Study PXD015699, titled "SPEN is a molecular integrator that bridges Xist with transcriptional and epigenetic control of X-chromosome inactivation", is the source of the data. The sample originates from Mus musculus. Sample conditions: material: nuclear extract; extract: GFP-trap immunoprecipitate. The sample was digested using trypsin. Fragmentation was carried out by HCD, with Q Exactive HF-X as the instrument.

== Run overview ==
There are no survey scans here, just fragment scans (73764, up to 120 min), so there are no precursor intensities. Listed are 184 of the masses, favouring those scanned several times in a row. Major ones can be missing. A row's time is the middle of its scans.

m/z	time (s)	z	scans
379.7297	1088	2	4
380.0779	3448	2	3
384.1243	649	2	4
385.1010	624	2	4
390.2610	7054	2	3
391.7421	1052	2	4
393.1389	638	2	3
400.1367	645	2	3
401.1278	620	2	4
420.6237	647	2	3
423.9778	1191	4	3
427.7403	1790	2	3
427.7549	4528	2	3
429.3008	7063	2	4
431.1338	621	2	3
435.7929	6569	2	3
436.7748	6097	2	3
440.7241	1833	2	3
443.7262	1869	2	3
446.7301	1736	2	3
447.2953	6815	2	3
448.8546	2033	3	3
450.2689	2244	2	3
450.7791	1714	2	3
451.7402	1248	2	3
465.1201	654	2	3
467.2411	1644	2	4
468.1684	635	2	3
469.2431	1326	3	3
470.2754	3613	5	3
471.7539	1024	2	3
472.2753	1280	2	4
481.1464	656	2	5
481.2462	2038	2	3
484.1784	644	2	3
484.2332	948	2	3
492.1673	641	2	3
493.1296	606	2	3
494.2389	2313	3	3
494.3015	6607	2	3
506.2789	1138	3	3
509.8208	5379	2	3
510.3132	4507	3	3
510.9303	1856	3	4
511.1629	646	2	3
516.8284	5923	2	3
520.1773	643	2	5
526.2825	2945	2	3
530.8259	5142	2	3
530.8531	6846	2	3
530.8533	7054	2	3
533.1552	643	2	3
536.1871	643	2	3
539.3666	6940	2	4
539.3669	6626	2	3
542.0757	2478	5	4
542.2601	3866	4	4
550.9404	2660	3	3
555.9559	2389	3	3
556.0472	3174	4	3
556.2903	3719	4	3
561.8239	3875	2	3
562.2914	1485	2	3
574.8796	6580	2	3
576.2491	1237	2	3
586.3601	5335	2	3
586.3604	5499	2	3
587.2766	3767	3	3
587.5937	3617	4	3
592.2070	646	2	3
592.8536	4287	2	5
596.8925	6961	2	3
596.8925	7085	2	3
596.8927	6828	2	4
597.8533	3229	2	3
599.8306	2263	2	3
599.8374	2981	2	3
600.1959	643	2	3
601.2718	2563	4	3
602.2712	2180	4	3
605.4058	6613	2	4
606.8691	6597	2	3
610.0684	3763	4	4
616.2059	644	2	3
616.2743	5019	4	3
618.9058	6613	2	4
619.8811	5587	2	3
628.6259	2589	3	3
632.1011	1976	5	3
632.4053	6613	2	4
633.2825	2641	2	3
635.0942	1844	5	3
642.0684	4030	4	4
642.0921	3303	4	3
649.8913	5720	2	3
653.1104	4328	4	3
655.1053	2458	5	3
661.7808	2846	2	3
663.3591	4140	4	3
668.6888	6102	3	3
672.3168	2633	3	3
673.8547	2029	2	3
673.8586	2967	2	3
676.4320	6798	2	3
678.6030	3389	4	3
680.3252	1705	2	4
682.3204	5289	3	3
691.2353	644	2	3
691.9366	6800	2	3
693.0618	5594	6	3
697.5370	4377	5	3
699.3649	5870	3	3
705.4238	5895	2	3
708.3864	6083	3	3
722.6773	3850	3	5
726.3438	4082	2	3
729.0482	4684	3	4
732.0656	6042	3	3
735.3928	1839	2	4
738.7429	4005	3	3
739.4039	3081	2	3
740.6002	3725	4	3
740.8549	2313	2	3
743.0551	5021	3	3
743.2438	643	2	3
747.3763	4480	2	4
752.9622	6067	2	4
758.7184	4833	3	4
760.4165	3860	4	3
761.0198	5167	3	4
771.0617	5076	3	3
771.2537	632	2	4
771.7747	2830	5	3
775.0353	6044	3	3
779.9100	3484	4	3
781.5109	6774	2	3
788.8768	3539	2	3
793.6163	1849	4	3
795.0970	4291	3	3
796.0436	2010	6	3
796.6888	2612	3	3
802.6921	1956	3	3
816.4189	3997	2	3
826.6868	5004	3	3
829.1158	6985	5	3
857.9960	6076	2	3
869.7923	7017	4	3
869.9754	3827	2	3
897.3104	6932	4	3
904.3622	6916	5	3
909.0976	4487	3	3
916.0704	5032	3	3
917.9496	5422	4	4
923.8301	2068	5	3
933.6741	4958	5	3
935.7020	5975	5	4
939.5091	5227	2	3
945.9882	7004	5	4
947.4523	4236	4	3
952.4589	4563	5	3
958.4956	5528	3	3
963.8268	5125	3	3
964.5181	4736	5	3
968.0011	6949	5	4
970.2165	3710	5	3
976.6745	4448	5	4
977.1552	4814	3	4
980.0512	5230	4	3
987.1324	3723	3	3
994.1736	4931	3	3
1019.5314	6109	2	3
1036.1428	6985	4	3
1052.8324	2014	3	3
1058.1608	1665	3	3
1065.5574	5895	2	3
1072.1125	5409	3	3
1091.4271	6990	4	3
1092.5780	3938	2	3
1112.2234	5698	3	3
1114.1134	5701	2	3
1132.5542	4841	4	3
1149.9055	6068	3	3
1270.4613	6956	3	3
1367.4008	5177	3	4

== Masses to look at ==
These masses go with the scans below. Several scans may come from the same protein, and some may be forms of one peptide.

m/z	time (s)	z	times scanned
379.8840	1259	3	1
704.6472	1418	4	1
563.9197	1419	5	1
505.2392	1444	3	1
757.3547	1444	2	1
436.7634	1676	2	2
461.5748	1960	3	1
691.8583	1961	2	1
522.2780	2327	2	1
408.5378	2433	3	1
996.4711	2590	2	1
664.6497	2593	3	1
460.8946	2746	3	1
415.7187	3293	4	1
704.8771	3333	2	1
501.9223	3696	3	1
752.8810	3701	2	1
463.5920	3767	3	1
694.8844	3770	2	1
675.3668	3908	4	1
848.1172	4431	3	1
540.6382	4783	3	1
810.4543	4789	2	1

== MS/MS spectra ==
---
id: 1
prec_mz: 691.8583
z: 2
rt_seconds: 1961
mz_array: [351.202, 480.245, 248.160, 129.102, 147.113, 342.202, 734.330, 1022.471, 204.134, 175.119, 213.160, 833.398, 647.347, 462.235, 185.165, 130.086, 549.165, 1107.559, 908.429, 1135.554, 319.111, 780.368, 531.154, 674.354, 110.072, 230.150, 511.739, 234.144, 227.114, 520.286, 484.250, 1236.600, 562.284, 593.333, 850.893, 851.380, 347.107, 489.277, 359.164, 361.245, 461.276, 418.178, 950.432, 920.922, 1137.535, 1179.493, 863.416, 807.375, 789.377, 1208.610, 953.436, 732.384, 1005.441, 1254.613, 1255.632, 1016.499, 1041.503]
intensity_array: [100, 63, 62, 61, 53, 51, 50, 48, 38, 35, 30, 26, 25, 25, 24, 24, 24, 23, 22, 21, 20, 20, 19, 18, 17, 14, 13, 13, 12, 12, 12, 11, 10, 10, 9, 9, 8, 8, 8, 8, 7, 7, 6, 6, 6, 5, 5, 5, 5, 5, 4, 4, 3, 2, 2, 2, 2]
Annotation:
147.113 → y1 +K
248.160 → y2 +T
361.245 → y3 +I
732.384 → y6 +EQN
520.286 → b4
780.368 → b6 +ME
908.429 → b7 +Q
1022.471 → b8 +N
511.739 → b8 2+
1135.554 → b9 +I
1236.600 → b10 +T
129.102 → y1-H2O
130.086 → y1-NH3
230.150 → y2-H2O
480.245 → y8-NH3 2+
227.114 → b2-NH3
1005.441 → b8-NH3
1107.559 → a9
1208.610 → a10
Sequences that fit:
  SRYLMEQNITK [near certain, 99%]

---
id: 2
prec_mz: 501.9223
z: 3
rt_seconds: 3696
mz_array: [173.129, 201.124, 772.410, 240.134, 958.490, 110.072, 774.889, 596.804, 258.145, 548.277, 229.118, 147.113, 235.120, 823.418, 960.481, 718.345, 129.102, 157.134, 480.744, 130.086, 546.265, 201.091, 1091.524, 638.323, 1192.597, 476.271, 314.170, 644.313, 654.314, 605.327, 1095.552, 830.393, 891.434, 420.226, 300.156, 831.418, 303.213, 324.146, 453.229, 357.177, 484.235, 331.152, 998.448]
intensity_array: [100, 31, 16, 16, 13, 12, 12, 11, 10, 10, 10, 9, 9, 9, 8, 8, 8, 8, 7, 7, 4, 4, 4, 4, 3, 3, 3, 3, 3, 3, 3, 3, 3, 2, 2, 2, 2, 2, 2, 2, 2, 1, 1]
Annotation:
147.113 → y1 +K
476.271 → y4 +SLE
823.418 → y7 +AFE
960.481 → y8 +H
480.744 → y8 2+
1091.524 → y9 +M
546.265 → y9 2+
638.323 → y11 2+ +AI
229.118 → b2 +VE
300.156 → b3 +A
129.102 → y1-H2O
130.086 → y1-NH3
258.145 → y2-H2O
201.124 → a2
314.170 → internal EAI
453.229 → internal AIMH
110.072 → imm H
Sequences that fit:
  VEAIMHAFESLEK [near certain, 99%]
Likely interfering peptide: SIGSLLENPHWGPWERK (4+), giving y2 303.213, y6 772.410, y7 958.490, y8 1095.552, y9 1192.597

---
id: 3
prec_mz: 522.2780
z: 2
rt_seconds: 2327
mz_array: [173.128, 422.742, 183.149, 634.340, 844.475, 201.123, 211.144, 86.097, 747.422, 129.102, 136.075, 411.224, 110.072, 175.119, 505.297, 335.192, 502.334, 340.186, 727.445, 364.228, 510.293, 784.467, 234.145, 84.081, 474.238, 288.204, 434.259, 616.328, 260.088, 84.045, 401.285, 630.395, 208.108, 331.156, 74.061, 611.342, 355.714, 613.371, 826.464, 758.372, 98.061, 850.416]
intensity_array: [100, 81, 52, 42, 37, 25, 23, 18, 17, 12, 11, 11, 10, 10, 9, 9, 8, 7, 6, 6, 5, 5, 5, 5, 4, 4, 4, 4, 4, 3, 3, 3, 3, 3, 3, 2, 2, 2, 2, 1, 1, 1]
Annotation:
175.119 → y1 +R
288.204 → y2 +L
401.285 → y3 +L
502.334 → y4 +T
630.395 → y5 +Q
727.445 → y6 +P
364.228 → y6 2+
784.467 → y7 +G
260.088 → b3 +SGD
613.371 → y5-NH3
355.714 → y6-NH3 2+
74.061 → imm T
84.045 → imm Q-NH3
86.097 → imm L/I
Sequences that fit:
  SGDGPQTLLR [very likely, 90%]
Likely interfering peptide: TVPIEAVTSK (2+), giving b2 201.123, y2 234.145, y3 335.192, y4 434.259, y5 505.297, b6 611.342, y6 634.340, y7 747.422, y8 844.475

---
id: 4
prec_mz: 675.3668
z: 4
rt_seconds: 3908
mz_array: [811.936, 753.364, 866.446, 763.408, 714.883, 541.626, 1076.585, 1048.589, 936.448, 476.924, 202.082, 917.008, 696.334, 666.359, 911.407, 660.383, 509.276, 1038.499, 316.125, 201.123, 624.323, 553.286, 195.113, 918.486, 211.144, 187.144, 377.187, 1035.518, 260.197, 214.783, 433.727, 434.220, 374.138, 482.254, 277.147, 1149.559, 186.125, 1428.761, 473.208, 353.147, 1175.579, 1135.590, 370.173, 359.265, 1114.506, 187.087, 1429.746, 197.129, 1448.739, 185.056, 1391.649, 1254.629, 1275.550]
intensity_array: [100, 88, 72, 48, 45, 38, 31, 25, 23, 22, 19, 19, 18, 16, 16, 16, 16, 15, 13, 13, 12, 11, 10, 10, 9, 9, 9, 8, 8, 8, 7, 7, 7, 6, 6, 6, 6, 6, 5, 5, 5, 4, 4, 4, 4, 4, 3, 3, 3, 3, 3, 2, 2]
Annotation:
666.359 → y12 2+
1428.761 → y13 +P
714.883 → y13 2+
476.924 → y13 3+
763.408 → y14 2+ +P
509.276 → y14 3+
811.936 → y15 2+ +P
541.626 → y15 3+
917.008 → y17 2+ +PL
482.254 → b4
553.286 → b5 +A
277.147 → b5 2+
624.323 → b6 +A
753.364 → b7 +E
377.187 → b7 2+
866.446 → b8 +L
433.727 → b8 2+
1076.585 → b10 +PL
1048.589 → a10
195.113 → internal PP
211.144 → internal LP
Sequences that fit:
  RNPNAAELPLPPPPSFPTIGAETRR [very likely, 90%]

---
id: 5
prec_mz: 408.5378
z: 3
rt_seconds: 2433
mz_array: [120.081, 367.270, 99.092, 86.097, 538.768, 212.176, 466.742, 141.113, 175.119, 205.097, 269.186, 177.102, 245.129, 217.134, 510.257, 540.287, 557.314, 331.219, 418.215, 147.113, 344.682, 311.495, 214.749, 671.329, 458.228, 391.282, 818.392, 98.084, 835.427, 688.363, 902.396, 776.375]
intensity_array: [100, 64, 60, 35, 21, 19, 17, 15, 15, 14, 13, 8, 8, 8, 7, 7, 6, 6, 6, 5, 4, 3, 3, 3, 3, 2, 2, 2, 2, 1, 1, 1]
Annotation:
175.119 → y1 +R
331.219 → y2 +R
557.314 → y4 +PE
344.682 → y5 2+ +M
835.427 → y6 +F
418.215 → y6 2+
466.742 → y7 2+ +P
311.495 → y7 3+
510.257 → y8 2+ +S
538.768 → y9 2+ +G
205.097 → b2 +FG
540.287 → y4-NH3
671.329 → y5-NH3
818.392 → y6-NH3
458.228 → y7-NH3 2+
177.102 → a2
217.134 → internal PF-CO
245.129 → internal PF
120.081 → imm F
Sequences that fit:
  FGSPFMPERR [near certain, 99%]

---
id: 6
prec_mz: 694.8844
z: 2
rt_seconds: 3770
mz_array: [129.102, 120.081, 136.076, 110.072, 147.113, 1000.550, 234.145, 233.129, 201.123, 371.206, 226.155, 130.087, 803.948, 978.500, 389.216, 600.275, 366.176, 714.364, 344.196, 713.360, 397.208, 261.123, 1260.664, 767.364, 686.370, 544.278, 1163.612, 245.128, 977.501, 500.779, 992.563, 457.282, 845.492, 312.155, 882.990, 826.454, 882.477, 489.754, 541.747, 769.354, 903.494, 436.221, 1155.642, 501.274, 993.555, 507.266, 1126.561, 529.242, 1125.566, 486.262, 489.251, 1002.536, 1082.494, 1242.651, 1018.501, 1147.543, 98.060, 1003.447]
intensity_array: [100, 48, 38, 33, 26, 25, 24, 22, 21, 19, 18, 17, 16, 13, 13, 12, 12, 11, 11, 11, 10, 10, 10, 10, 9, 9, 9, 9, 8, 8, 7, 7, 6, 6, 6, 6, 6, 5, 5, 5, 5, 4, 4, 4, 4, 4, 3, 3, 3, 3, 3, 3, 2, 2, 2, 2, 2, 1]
Annotation:
147.113 → y1 +K
234.145 → y2 +S
397.208 → y3 +Y
544.278 → y4 +F
903.494 → y7 +FVL
1000.550 → y8 +P
500.779 → y8 2+
1163.612 → y9 +Y
1260.664 → y10 +P
226.155 → b2 +KP
389.216 → b3 +Y
845.492 → b7
992.563 → b8 +F
1242.651 → b10 +YS
129.102 → y1-H2O
130.087 → y1-NH3
371.206 → b3-H2O
686.370 → precursor-NH3 2+
233.129 → internal PY-CO
245.128 → internal PF
261.123 → internal PY
344.196 → internal PFV
457.282 → internal PFVL
120.081 → imm F
136.076 → imm Y
Sequences that fit:
  KPYPFVLFYSK [near certain, 99%]

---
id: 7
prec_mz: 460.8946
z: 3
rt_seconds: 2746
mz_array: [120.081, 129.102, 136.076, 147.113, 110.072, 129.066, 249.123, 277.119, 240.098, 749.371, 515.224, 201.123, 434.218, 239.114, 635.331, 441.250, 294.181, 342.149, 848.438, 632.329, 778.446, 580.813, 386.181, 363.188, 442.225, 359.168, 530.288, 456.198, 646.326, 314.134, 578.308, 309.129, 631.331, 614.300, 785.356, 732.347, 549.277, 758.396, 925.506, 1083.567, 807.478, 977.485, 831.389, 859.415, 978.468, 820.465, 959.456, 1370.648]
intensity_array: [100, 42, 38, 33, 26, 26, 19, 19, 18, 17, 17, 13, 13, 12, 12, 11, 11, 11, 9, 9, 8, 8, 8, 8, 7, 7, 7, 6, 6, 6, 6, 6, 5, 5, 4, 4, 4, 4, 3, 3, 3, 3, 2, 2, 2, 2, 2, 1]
Annotation:
147.113 → y1 +K
294.181 → y2 +F
441.250 → y3 +F
578.308 → y4 +H
635.331 → y5 +G
749.371 → y6 +N
848.438 → y7 +V
977.485 → y8 +E
129.102 → y1-H2O
732.347 → y6-NH3
239.114 → b2-H2O
240.098 → b2-NH3
386.181 → b3-H2O
515.224 → b4-H2O
785.356 → b7-H2O
249.123 → internal FE-CO
277.119 → internal FE
309.129 → internal NGH
456.198 → internal NGHF
110.072 → imm H
120.081 → imm F
Sequences that fit:
  QQFEVNGHFFK [near certain, 99%]

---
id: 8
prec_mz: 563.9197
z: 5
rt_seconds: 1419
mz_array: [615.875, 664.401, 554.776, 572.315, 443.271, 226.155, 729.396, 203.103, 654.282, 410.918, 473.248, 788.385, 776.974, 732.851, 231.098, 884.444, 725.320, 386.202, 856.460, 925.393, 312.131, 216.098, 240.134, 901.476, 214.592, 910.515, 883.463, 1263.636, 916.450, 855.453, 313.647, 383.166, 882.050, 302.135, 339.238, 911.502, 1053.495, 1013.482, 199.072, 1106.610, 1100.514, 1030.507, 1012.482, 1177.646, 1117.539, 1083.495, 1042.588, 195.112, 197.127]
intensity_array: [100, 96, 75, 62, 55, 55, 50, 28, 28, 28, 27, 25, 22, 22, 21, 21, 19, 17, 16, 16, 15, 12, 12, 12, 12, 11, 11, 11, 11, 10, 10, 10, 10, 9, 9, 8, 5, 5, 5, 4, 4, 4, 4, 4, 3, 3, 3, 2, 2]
Annotation:
615.875 → y11 2+
410.918 → y11 3+
664.401 → y12 2+ +P
443.271 → y12 3+
776.974 → y14 2+ +PK
882.050 → y16 2+ +PI
312.131 → b3 +SSH
383.166 → b4 +A
654.282 → b7 +GDV
725.320 → b8 +A
925.393 → b10 +AE
1053.495 → b11 +K
1263.636 → b13 +PI
226.155 → y2-H2O
195.112 → internal PP
339.238 → internal KPI
Sequences that fit:
  SSHAGDVAAEKPIPKPPPAKPSRPRPK [very likely, 90%]

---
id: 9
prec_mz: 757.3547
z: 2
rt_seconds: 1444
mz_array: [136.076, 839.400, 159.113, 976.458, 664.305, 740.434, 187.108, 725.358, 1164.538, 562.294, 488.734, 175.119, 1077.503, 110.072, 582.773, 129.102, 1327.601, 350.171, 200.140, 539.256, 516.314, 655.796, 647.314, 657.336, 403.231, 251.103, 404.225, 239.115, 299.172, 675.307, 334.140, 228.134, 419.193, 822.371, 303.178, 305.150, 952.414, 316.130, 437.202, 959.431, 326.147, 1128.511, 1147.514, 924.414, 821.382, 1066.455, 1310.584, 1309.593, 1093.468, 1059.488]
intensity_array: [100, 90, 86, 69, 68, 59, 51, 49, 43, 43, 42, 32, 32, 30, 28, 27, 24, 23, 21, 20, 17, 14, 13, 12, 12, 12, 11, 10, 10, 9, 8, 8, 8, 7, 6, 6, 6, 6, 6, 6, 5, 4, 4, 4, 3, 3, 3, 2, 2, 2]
Annotation:
175.119 → y1 +R
303.178 → y2 +Q
404.225 → y3 +T
562.294 → y5 +GT
725.358 → y6 +Y
839.400 → y7 +N
976.458 → y8 +H
488.734 → y8 2+
1077.503 → y9 +T
539.256 → y9 2+
1164.538 → y10 +S
582.773 → y10 2+
1327.601 → y11 +Y
664.305 → y11 2+
187.108 → b2 +SV
350.171 → b3 +Y
437.202 → b4 +S
675.307 → b6 +TH
952.414 → b8 +NY
821.382 → y7-H2O
822.371 → y7-NH3
959.431 → y8-NH3
1059.488 → y9-H2O
1147.514 → y10-NH3
1309.593 → y11-H2O
1310.584 → y11-NH3
655.796 → y11-NH3 2+
419.193 → b4-H2O
159.113 → a2
647.314 → a6
239.115 → internal TH
251.103 → internal YS
326.147 → internal STH
110.072 → imm H
136.076 → imm Y
Sequences that fit:
  SVYSTHNYGTTQR [near certain, 99%]

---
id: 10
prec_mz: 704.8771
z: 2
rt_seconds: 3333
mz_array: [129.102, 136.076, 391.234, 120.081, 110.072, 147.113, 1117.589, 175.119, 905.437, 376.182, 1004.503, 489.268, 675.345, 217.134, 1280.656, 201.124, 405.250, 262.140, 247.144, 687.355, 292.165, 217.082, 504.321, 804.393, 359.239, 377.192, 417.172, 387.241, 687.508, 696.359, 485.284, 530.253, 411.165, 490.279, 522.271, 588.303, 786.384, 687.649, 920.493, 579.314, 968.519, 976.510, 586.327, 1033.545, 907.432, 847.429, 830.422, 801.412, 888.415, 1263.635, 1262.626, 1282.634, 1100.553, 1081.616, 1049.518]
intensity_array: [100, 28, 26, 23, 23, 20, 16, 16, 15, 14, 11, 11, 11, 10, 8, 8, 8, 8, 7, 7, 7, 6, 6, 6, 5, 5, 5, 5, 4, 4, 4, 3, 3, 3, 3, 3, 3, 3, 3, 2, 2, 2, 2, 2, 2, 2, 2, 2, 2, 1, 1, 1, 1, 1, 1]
Annotation:
147.113 → y1 +K
262.140 → y2 +D
376.182 → y3 +N
489.268 → y4 +L
675.345 → y5 +W
804.393 → y6 +E
905.437 → y7 +T
1004.503 → y8 +V
1117.589 → y9 +L
1280.656 → y10 +Y
292.165 → b2 +KY
405.250 → b3 +L
504.321 → b4 +V
920.493 → b7 +TEW
1262.626 → b10 +LND
129.102 → y1-H2O
786.384 → y6-H2O
888.415 → y7-NH3
1100.553 → y9-NH3
1263.635 → y10-NH3
387.241 → b3-H2O
696.359 → precursor-NH3 2+
136.076 → imm Y
Sequences that fit:
  KYLVTEWLNDK [near certain, 99%]

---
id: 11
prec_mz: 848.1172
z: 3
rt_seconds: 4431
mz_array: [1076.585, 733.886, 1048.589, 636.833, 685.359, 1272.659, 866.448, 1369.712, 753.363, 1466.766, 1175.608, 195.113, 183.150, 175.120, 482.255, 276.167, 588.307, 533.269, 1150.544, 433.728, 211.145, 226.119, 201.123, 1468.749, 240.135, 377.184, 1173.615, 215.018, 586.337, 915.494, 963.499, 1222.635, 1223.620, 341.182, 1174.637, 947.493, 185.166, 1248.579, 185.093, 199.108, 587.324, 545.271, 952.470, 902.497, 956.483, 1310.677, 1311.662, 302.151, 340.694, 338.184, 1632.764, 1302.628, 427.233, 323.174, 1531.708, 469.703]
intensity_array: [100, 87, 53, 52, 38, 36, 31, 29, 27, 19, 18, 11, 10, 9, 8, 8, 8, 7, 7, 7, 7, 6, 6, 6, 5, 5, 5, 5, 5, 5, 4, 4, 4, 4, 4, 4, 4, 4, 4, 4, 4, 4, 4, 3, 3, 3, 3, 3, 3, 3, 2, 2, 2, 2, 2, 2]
Relative to scan 4, this peptide measures about 156.11 Da lighter. Shared peaks include that scan's b7, b7 2+, b8, b8 2+ and b10. Moved by the same mass, divided by the ion's charge: that scan's y12 2+ to 588.307 (y11 2+ here), y13 to 1272.659 (y12 here), y13 2+ to 636.833 (y12 2+ here), y14 2+ to 685.359 (y13 2+ here), y15 2+ to 733.886 (y14 2+ here).
Annotation:
175.120 → y1 +R
276.167 → y2 +T
533.269 → y5 +GAE
1175.608 → y11
588.307 → y11 2+
1272.659 → y12 +P
636.833 → y12 2+
1369.712 → y13 +P
685.359 → y13 2+
1466.766 → y14 +P
733.886 → y14 2+
753.363 → b7
377.184 → b7 2+
866.448 → b8 +L
433.728 → b8 2+
963.499 → b9 +P
1076.585 → b10 +L
587.324 → b11 2+ +P
1048.589 → a10
183.150 → internal LP-CO
185.093 → internal PS
195.113 → internal PP
199.108 → internal PT
211.145 → internal LP
Sequences that fit:
  RNPNAAELPLPPPPSFPTIGAETR [very likely, 90%]

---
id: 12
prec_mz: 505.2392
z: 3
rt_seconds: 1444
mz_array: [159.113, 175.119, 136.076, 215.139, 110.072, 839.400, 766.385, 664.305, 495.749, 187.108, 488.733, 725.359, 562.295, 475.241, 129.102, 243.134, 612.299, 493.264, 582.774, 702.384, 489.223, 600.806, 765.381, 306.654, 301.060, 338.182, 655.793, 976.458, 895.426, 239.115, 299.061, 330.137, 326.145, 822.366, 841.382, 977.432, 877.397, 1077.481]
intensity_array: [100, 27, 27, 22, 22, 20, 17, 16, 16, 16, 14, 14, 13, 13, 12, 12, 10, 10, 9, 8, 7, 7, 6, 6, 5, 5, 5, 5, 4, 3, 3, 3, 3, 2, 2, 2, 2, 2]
The same neutral mass as scan 9, in a different charge state and at about the same time. Shared peaks include that scan's y1, y5, y6, y7, y8, y8 2+, y10 2+ and y11 2+.
Annotation:
175.119 → y1 +R
562.295 → y5
725.359 → y6 +Y
839.400 → y7 +N
976.458 → y8 +H
488.733 → y8 2+
582.774 → y10 2+ +ST
664.305 → y11 2+ +Y
187.108 → b2 +SV
655.793 → y11-NH3 2+
159.113 → a2
239.115 → internal TH
326.145 → internal STH
110.072 → imm H
136.076 → imm Y
Sequences that fit:
  SVYSTHNYGTTQR [near certain, 99%]

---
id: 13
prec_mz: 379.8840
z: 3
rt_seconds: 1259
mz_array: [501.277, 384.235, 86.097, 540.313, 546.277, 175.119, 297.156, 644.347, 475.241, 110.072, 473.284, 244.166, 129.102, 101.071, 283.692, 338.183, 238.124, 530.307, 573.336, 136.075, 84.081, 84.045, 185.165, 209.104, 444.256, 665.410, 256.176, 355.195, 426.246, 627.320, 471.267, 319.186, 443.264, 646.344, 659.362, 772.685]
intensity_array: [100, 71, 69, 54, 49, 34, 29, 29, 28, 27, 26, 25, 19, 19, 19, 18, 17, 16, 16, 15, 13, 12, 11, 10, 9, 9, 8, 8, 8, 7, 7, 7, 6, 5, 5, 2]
Annotation:
244.166 → y2 +PK
443.264 → y4 +AQ
540.313 → y5 +P
319.186 → y6 2+ +P
444.256 → b4
501.277 → b5 +G
129.102 → y1-H2O
355.195 → y3-NH3
426.246 → b4-H2O
473.284 → a5
297.156 → internal PAQ
84.045 → imm Q-NH3
84.081 → imm K-NH3
86.097 → imm L/I
101.071 → imm Q
Sequences that fit:
  RLSSGPPAQPK [near certain, 99%]
Likely interfering peptide: VRQPIAHYR (3+), giving y1 175.119, b2 256.176, y2 338.183, b3 384.235, y3 475.241, y4 546.277, y5 659.362, b6 665.410

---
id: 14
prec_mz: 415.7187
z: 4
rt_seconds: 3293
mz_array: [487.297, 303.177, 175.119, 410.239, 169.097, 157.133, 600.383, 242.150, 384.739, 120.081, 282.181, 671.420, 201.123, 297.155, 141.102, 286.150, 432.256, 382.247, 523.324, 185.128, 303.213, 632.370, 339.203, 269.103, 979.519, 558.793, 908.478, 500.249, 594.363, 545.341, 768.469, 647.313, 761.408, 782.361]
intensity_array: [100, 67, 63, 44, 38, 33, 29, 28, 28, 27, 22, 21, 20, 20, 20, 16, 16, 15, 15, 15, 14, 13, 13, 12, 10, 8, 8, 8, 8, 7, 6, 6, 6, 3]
Compared with scan 2, the neutral mass is about 156.10 Da heavier. Moved by the same mass, divided by the ion's charge: scan 2's y1 to 303.213 (y2 here), y4 to 632.370 (y5 here), y7 to 979.519 (y8 here), y8 2+ to 558.793 (y9 2+ here).
Annotation:
175.119 → y1 +R
303.213 → y2 +K
432.256 → y3 +E
545.341 → y4 +L
632.370 → y5 +S
761.408 → y6 +E
908.478 → y7 +F
979.519 → y8 +A
558.793 → y9 2+ +H
201.123 → a2
120.081 → imm F
Sequences that fit:
  VEAIMHAFESLEKR [near certain, 99%]

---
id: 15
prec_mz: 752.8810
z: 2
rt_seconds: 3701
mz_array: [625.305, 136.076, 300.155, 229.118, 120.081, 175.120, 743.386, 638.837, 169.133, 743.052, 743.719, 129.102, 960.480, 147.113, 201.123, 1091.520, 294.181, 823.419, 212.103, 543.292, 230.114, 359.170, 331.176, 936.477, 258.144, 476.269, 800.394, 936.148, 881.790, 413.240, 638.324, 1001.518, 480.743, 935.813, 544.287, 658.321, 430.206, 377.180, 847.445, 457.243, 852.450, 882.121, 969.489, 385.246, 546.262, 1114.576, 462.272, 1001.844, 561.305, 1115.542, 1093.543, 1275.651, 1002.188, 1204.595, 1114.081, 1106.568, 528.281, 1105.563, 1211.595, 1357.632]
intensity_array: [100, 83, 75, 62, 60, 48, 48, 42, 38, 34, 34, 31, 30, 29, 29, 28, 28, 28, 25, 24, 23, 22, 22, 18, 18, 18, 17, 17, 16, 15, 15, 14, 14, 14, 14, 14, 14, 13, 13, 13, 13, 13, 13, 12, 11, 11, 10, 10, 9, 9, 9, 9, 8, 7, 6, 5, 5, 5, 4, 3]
Annotation:
147.113 → y1 +K
476.269 → y4 +SLE
823.419 → y7 +AFE
960.480 → y8 +H
480.743 → y8 2+
1091.520 → y9 +M
546.262 → y9 2+
1204.595 → y10 +I
1275.651 → y11 +A
638.324 → y11 2+
229.118 → b2 +VE
300.155 → b3 +A
413.240 → b4 +I
129.102 → y1-H2O
258.144 → y2-H2O
201.123 → a2
385.246 → a4
120.081 → imm F
Sequences that fit:
  VEAIMHAFESLEK isolated at M+1 [near certain, 99%]

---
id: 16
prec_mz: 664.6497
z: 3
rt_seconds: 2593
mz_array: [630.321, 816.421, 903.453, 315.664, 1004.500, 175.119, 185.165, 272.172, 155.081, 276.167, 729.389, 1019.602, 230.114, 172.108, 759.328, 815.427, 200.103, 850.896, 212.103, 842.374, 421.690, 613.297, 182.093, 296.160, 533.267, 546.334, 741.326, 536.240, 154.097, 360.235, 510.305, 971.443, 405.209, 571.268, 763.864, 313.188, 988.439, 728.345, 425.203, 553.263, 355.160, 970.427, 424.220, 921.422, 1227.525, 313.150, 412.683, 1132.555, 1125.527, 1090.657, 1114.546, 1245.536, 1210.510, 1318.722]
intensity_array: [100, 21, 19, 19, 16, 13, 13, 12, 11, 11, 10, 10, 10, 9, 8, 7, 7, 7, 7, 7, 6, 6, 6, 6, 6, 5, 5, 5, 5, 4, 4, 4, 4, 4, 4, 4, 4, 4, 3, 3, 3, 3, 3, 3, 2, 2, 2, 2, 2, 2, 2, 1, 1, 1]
Annotation:
175.119 → y1 +R
276.167 → y2 +T
405.209 → y3 +E
533.267 → y4 +Q
630.321 → y5 +P
315.664 → y5 2+
729.389 → y6 +V
816.421 → y7 +S
903.453 → y8 +S
1004.500 → y9 +T
1132.555 → y10 +Q
200.103 → b2 +QA
313.188 → b3 +L
571.268 → b5 +EE
759.328 → b7 +GM
988.439 → b9 +TQ
613.297 → y5-NH3
1114.546 → y10-H2O
182.093 → b2-H2O
296.160 → b3-NH3
424.220 → b4-H2O
425.203 → b4-NH3
553.263 → b5-H2O
741.326 → b7-H2O
842.374 → b8-H2O
970.427 → b9-H2O
1245.536 → b12-H2O
172.108 → a2
212.103 → internal TQ-H2O
230.114 → internal TQ
355.160 → internal PQE
Sequences that fit:
  QALEEGMTQTSSVPQETR [near certain, 99%]

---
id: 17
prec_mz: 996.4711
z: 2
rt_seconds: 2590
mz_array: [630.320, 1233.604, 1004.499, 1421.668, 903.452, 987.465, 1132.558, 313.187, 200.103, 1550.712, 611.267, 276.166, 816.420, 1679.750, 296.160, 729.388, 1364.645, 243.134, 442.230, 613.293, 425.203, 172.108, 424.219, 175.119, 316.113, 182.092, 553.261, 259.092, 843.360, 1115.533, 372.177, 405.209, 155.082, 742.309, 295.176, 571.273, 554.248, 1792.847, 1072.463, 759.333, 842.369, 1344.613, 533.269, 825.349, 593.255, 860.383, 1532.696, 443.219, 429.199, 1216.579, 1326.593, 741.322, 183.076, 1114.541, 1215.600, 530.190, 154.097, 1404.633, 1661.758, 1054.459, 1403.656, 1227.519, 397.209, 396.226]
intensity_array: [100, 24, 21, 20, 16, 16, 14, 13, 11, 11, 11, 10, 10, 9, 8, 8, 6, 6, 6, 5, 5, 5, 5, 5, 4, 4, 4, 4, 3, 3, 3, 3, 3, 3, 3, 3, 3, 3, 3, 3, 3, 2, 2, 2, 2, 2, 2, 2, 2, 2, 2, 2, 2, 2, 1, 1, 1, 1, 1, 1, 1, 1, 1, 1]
The same neutral mass as scan 16, at another charge and at about the same time. Recurring here: that scan's y3, y4, y5, y6, y7, y8, y9 and y10.
Annotation:
175.119 → y1 +R
276.166 → y2 +T
405.209 → y3 +E
533.269 → y4 +Q
630.320 → y5 +P
729.388 → y6 +V
816.420 → y7 +S
903.452 → y8 +S
1004.499 → y9 +T
1132.558 → y10 +Q
1233.604 → y11 +T
1364.645 → y12 +M
1421.668 → y13 +G
1550.712 → y14 +E
1679.750 → y15 +E
1792.847 → y16 +L
200.103 → b2 +QA
313.187 → b3 +L
442.230 → b4 +E
571.273 → b5 +E
759.333 → b7 +GM
860.383 → b8 +T
613.293 → y5-NH3
1114.541 → y10-H2O
1115.533 → y10-NH3
1215.600 → y11-H2O
1216.579 → y11-NH3
1403.656 → y13-H2O
1404.633 → y13-NH3
1532.696 → y14-H2O
182.092 → b2-H2O
183.076 → b2-NH3
295.176 → b3-H2O
296.160 → b3-NH3
424.219 → b4-H2O
425.203 → b4-NH3
553.261 → b5-H2O
554.248 → b5-NH3
611.267 → b6-NH3
741.322 → b7-H2O
742.309 → b7-NH3
842.369 → b8-H2O
843.360 → b8-NH3
1072.463 → b10-NH3
1344.613 → b13-H2O
172.108 → a2
987.465 → precursor-H2O 2+
243.134 → internal LE
259.092 → internal EE
316.113 → internal EEG
372.177 → internal LEE
429.199 → internal LEEG
Sequences that fit:
  QALEEGMTQTSSVPQETR [near certain, 99%]

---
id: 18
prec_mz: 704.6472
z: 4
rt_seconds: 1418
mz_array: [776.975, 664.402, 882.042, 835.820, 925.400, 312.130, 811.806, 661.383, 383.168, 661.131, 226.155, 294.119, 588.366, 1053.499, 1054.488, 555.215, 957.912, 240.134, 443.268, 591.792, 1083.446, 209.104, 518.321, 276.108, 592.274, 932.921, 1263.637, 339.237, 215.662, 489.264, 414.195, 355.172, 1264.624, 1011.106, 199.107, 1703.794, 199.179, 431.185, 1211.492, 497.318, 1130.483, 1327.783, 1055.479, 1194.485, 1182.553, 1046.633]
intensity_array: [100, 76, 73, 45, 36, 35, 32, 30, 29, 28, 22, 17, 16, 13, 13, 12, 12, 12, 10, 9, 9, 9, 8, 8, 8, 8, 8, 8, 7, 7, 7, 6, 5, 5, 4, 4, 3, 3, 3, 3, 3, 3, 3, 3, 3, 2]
Same neutral mass as scan 8, at another charge and at about the same time. Shared peaks include that scan's b4, b10, b11, b13, y12 2+, y12 3+, y14 2+ and y16 2+.
Annotation:
497.318 → y4
1327.783 → y12
664.402 → y12 2+
443.268 → y12 3+
776.975 → y14 2+ +PK
518.321 → y14 3+
882.042 → y16 2+ +PI
588.366 → y16 3+
811.806 → y23 3+
661.131 → y25 4+ +HA
312.130 → b3 +SSH
383.168 → b4 +A
555.215 → b6 +GD
925.400 → b10
1053.499 → b11 +K
1263.637 → b13 +PI
226.155 → y2-H2O
294.119 → b3-H2O
355.172 → a4
209.104 → internal HA
339.237 → internal KPI
661.383 → y25 4+ isotope
Sequences that fit:
  SSHAGDVAAEKPIPKPPPAKPSRPRPK [very likely, 90%]

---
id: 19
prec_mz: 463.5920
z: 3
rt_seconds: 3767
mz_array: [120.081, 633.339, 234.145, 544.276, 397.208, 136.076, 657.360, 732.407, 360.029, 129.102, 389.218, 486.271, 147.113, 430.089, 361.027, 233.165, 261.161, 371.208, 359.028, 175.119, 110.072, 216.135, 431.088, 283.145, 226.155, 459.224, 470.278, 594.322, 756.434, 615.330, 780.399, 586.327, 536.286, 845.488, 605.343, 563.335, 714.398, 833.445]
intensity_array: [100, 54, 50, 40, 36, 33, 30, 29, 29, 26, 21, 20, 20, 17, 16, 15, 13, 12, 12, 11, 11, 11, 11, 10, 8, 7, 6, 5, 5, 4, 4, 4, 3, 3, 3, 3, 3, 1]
Same neutral mass as scan 6, in a different charge state and at about the same time. The peaks in common include that scan's b2, b3, b7, y1, y2, y3 and y4.
Annotation:
147.113 → y1 +K
234.145 → y2 +S
397.208 → y3 +Y
544.276 → y4 +F
657.360 → y5 +L
756.434 → y6 +V
226.155 → b2 +KP
389.218 → b3 +Y
486.271 → b4 +P
633.339 → b5 +F
732.407 → b6 +V
845.488 → b7 +L
129.102 → y1-H2O
216.135 → y2-H2O
371.208 → b3-H2O
615.330 → b5-H2O
714.398 → b6-H2O
605.343 → a5
233.165 → internal LF-CO
261.161 → internal LF
120.081 → imm F
136.076 → imm Y
Sequences that fit:
  KPYPFVLFYSK [near certain, 99%]

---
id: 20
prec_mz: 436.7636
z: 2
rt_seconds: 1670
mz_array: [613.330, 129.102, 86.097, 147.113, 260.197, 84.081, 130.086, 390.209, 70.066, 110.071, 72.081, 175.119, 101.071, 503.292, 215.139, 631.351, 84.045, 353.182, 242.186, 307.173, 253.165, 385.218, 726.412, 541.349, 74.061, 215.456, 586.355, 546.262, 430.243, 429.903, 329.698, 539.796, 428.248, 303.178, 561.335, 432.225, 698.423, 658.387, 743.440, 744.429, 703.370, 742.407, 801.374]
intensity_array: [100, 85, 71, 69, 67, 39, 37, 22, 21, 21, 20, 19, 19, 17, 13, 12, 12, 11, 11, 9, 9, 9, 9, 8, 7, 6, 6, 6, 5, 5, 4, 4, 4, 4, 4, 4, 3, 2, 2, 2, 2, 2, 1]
Annotation:
147.113 → y1 +K
260.197 → y2 +L
503.292 → y4 +EN
631.351 → y5 +Q
744.429 → y6 +L
242.186 → b2 +KL
613.330 → b5 +QEN
307.173 → b5 2+
726.412 → b6 +L
129.102 → y1-H2O
130.086 → y1-NH3
698.423 → a6
428.248 → precursor-NH3 2+
84.045 → imm E-H2O
84.081 → imm K-NH3
86.097 → imm L/I
101.071 → imm Q
Sequences that fit:
  KLQENLK [very likely, 90%]

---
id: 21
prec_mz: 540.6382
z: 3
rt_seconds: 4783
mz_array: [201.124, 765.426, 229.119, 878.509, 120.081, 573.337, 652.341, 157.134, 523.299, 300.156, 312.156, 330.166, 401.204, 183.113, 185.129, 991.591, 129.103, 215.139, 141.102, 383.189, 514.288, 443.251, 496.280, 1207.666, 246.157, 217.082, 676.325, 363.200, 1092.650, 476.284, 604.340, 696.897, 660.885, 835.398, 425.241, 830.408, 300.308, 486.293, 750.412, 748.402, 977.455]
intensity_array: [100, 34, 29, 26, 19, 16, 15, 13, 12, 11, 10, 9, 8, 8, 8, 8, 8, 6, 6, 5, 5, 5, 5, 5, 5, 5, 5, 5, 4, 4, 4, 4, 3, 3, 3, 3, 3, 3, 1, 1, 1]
Annotation:
523.299 → y4
652.341 → y5 +E
765.426 → y6 +I
878.509 → y7 +I
991.591 → y8 +L
1092.650 → y9 +T
1207.666 → y10 +D
604.340 → y10 2+
660.885 → y11 2+ +L
229.119 → b2 +DL
300.156 → b3 +A
129.103 → y1-H2O
748.402 → y6-NH3
201.124 → a2
157.134 → internal LA-CO
185.129 → internal LA
215.139 → internal TL
217.082 → internal DT
312.156 → internal LDT-H2O
330.166 → internal LDT
401.204 → internal ALDT
443.251 → internal LDTL
Sequences that fit:
  DLALDTLIIEYRGK [near certain, 99%]

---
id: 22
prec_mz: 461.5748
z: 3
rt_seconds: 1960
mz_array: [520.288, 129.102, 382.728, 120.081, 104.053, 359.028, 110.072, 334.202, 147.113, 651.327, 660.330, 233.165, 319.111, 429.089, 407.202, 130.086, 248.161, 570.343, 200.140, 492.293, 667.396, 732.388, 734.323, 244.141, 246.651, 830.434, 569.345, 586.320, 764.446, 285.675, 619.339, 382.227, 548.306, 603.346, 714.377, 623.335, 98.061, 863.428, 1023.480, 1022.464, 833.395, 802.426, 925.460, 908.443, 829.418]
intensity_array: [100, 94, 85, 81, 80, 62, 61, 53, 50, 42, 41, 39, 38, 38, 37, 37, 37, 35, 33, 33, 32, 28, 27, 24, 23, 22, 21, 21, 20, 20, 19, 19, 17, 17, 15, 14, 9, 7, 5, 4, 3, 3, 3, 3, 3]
The same neutral mass as scan 1, at another charge and at about the same time. Shared peaks include scan 1's b4, b8, y1, y2 and y6.
Annotation:
147.113 → y1 +K
248.161 → y2 +T
603.346 → y5 +QNI
732.388 → y6 +E
863.428 → y7 +M
244.141 → b2 +SR
407.202 → b3 +Y
520.288 → b4 +L
651.327 → b5 +M
1022.464 → b8 +EQN
129.102 → y1-H2O
130.086 → y1-NH3
586.320 → y5-NH3
714.377 → y6-H2O
492.293 → a4
623.335 → a5
104.053 → imm M
Sequences that fit:
  SRYLMEQNITK [near certain, 99%]

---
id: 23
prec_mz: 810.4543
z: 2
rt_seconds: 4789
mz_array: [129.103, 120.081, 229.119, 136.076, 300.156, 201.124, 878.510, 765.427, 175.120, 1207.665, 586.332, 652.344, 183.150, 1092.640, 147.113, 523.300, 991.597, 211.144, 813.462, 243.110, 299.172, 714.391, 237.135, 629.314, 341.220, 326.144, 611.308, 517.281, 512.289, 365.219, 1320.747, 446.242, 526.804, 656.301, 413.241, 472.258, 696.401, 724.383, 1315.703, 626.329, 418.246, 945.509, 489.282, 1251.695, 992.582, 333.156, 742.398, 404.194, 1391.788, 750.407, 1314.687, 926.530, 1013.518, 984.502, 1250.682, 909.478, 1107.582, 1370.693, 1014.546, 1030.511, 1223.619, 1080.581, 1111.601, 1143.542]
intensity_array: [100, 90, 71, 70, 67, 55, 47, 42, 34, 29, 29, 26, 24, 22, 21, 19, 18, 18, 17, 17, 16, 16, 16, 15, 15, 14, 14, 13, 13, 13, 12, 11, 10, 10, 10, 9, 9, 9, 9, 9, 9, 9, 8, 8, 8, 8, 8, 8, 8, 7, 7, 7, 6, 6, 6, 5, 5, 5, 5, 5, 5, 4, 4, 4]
Same neutral mass as scan 21, in a different charge state and at about the same time. Shared peaks include that scan's b3, y4, y5, y6, y7, y8, y9 and y10.
Annotation:
147.113 → y1 +K
523.300 → y4 +YRG
652.344 → y5 +E
765.427 → y6 +I
878.510 → y7 +I
991.597 → y8 +L
1092.640 → y9 +T
1207.665 → y10 +D
1320.747 → y11 +L
1391.788 → y12 +A
696.401 → y12 2+
229.119 → b2 +DL
300.156 → b3 +A
413.241 → b4 +L
629.314 → b6 +DT
742.398 → b7 +L
129.103 → y1-H2O
611.308 → b6-H2O
724.383 → b7-H2O
201.124 → a2
136.076 → imm Y
Sequences that fit:
  DLALDTLIIEYRGK [near certain, 99%]

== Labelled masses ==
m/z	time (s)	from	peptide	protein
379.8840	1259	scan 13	RLSSGPPAQPK	Phf11
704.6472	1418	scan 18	SSHAGDVAAEKPIPKPPPAKPSRPRPK	Setd5
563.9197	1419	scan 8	SSHAGDVAAEKPIPKPPPAKPSRPRPK	Setd5
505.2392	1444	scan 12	SVYSTHNYGTTQR	Setd5
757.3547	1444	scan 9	SVYSTHNYGTTQR	Setd5
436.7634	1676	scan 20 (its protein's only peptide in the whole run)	KLQENLK	Ube2o (rests on one peptide)
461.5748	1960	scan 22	SRYLMEQNITK	Setd5
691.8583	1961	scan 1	SRYLMEQNITK	Setd5
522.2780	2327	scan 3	SGDGPQTLLR	Setd5
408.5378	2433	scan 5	FGSPFMPERR	Setd5
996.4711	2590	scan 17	QALEEGMTQTSSVPQETR	Setd5
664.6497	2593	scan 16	QALEEGMTQTSSVPQETR	Setd5
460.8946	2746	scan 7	QQFEVNGHFFK	Setd5
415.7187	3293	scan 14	VEAIMHAFESLEKR	Setd5
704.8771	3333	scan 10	KYLVTEWLNDK	Setd5
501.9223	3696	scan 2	VEAIMHAFESLEK	Setd5
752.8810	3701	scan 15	VEAIMHAFESLEK isolated at M+1	Setd5
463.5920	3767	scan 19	KPYPFVLFYSK	Setd5
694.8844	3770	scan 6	KPYPFVLFYSK	Setd5
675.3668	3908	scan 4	RNPNAAELPLPPPPSFPTIGAETRR	Setd5
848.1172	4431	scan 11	RNPNAAELPLPPPPSFPTIGAETR	Setd5
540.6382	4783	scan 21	DLALDTLIIEYRGK	Setd5
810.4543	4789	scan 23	DLALDTLIIEYRGK	Setd5

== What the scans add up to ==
- Scans 1, 2, 3, 4, 5, 6, 7, 8, 9, 10, 11, 12, 14, 15, 16, 17, 18, 19, 21, 22 and 23: 14 peptides of Histone-lysine N-methyltransferase SETD5 (Setd5, Q5XJV7). These scans cover residues 38-50, 291-304, 309-330, 416-440, 515-528, 590-616, 701-711, 758-767, 787-804, 836-846 and 962-971 of its 1441 residues.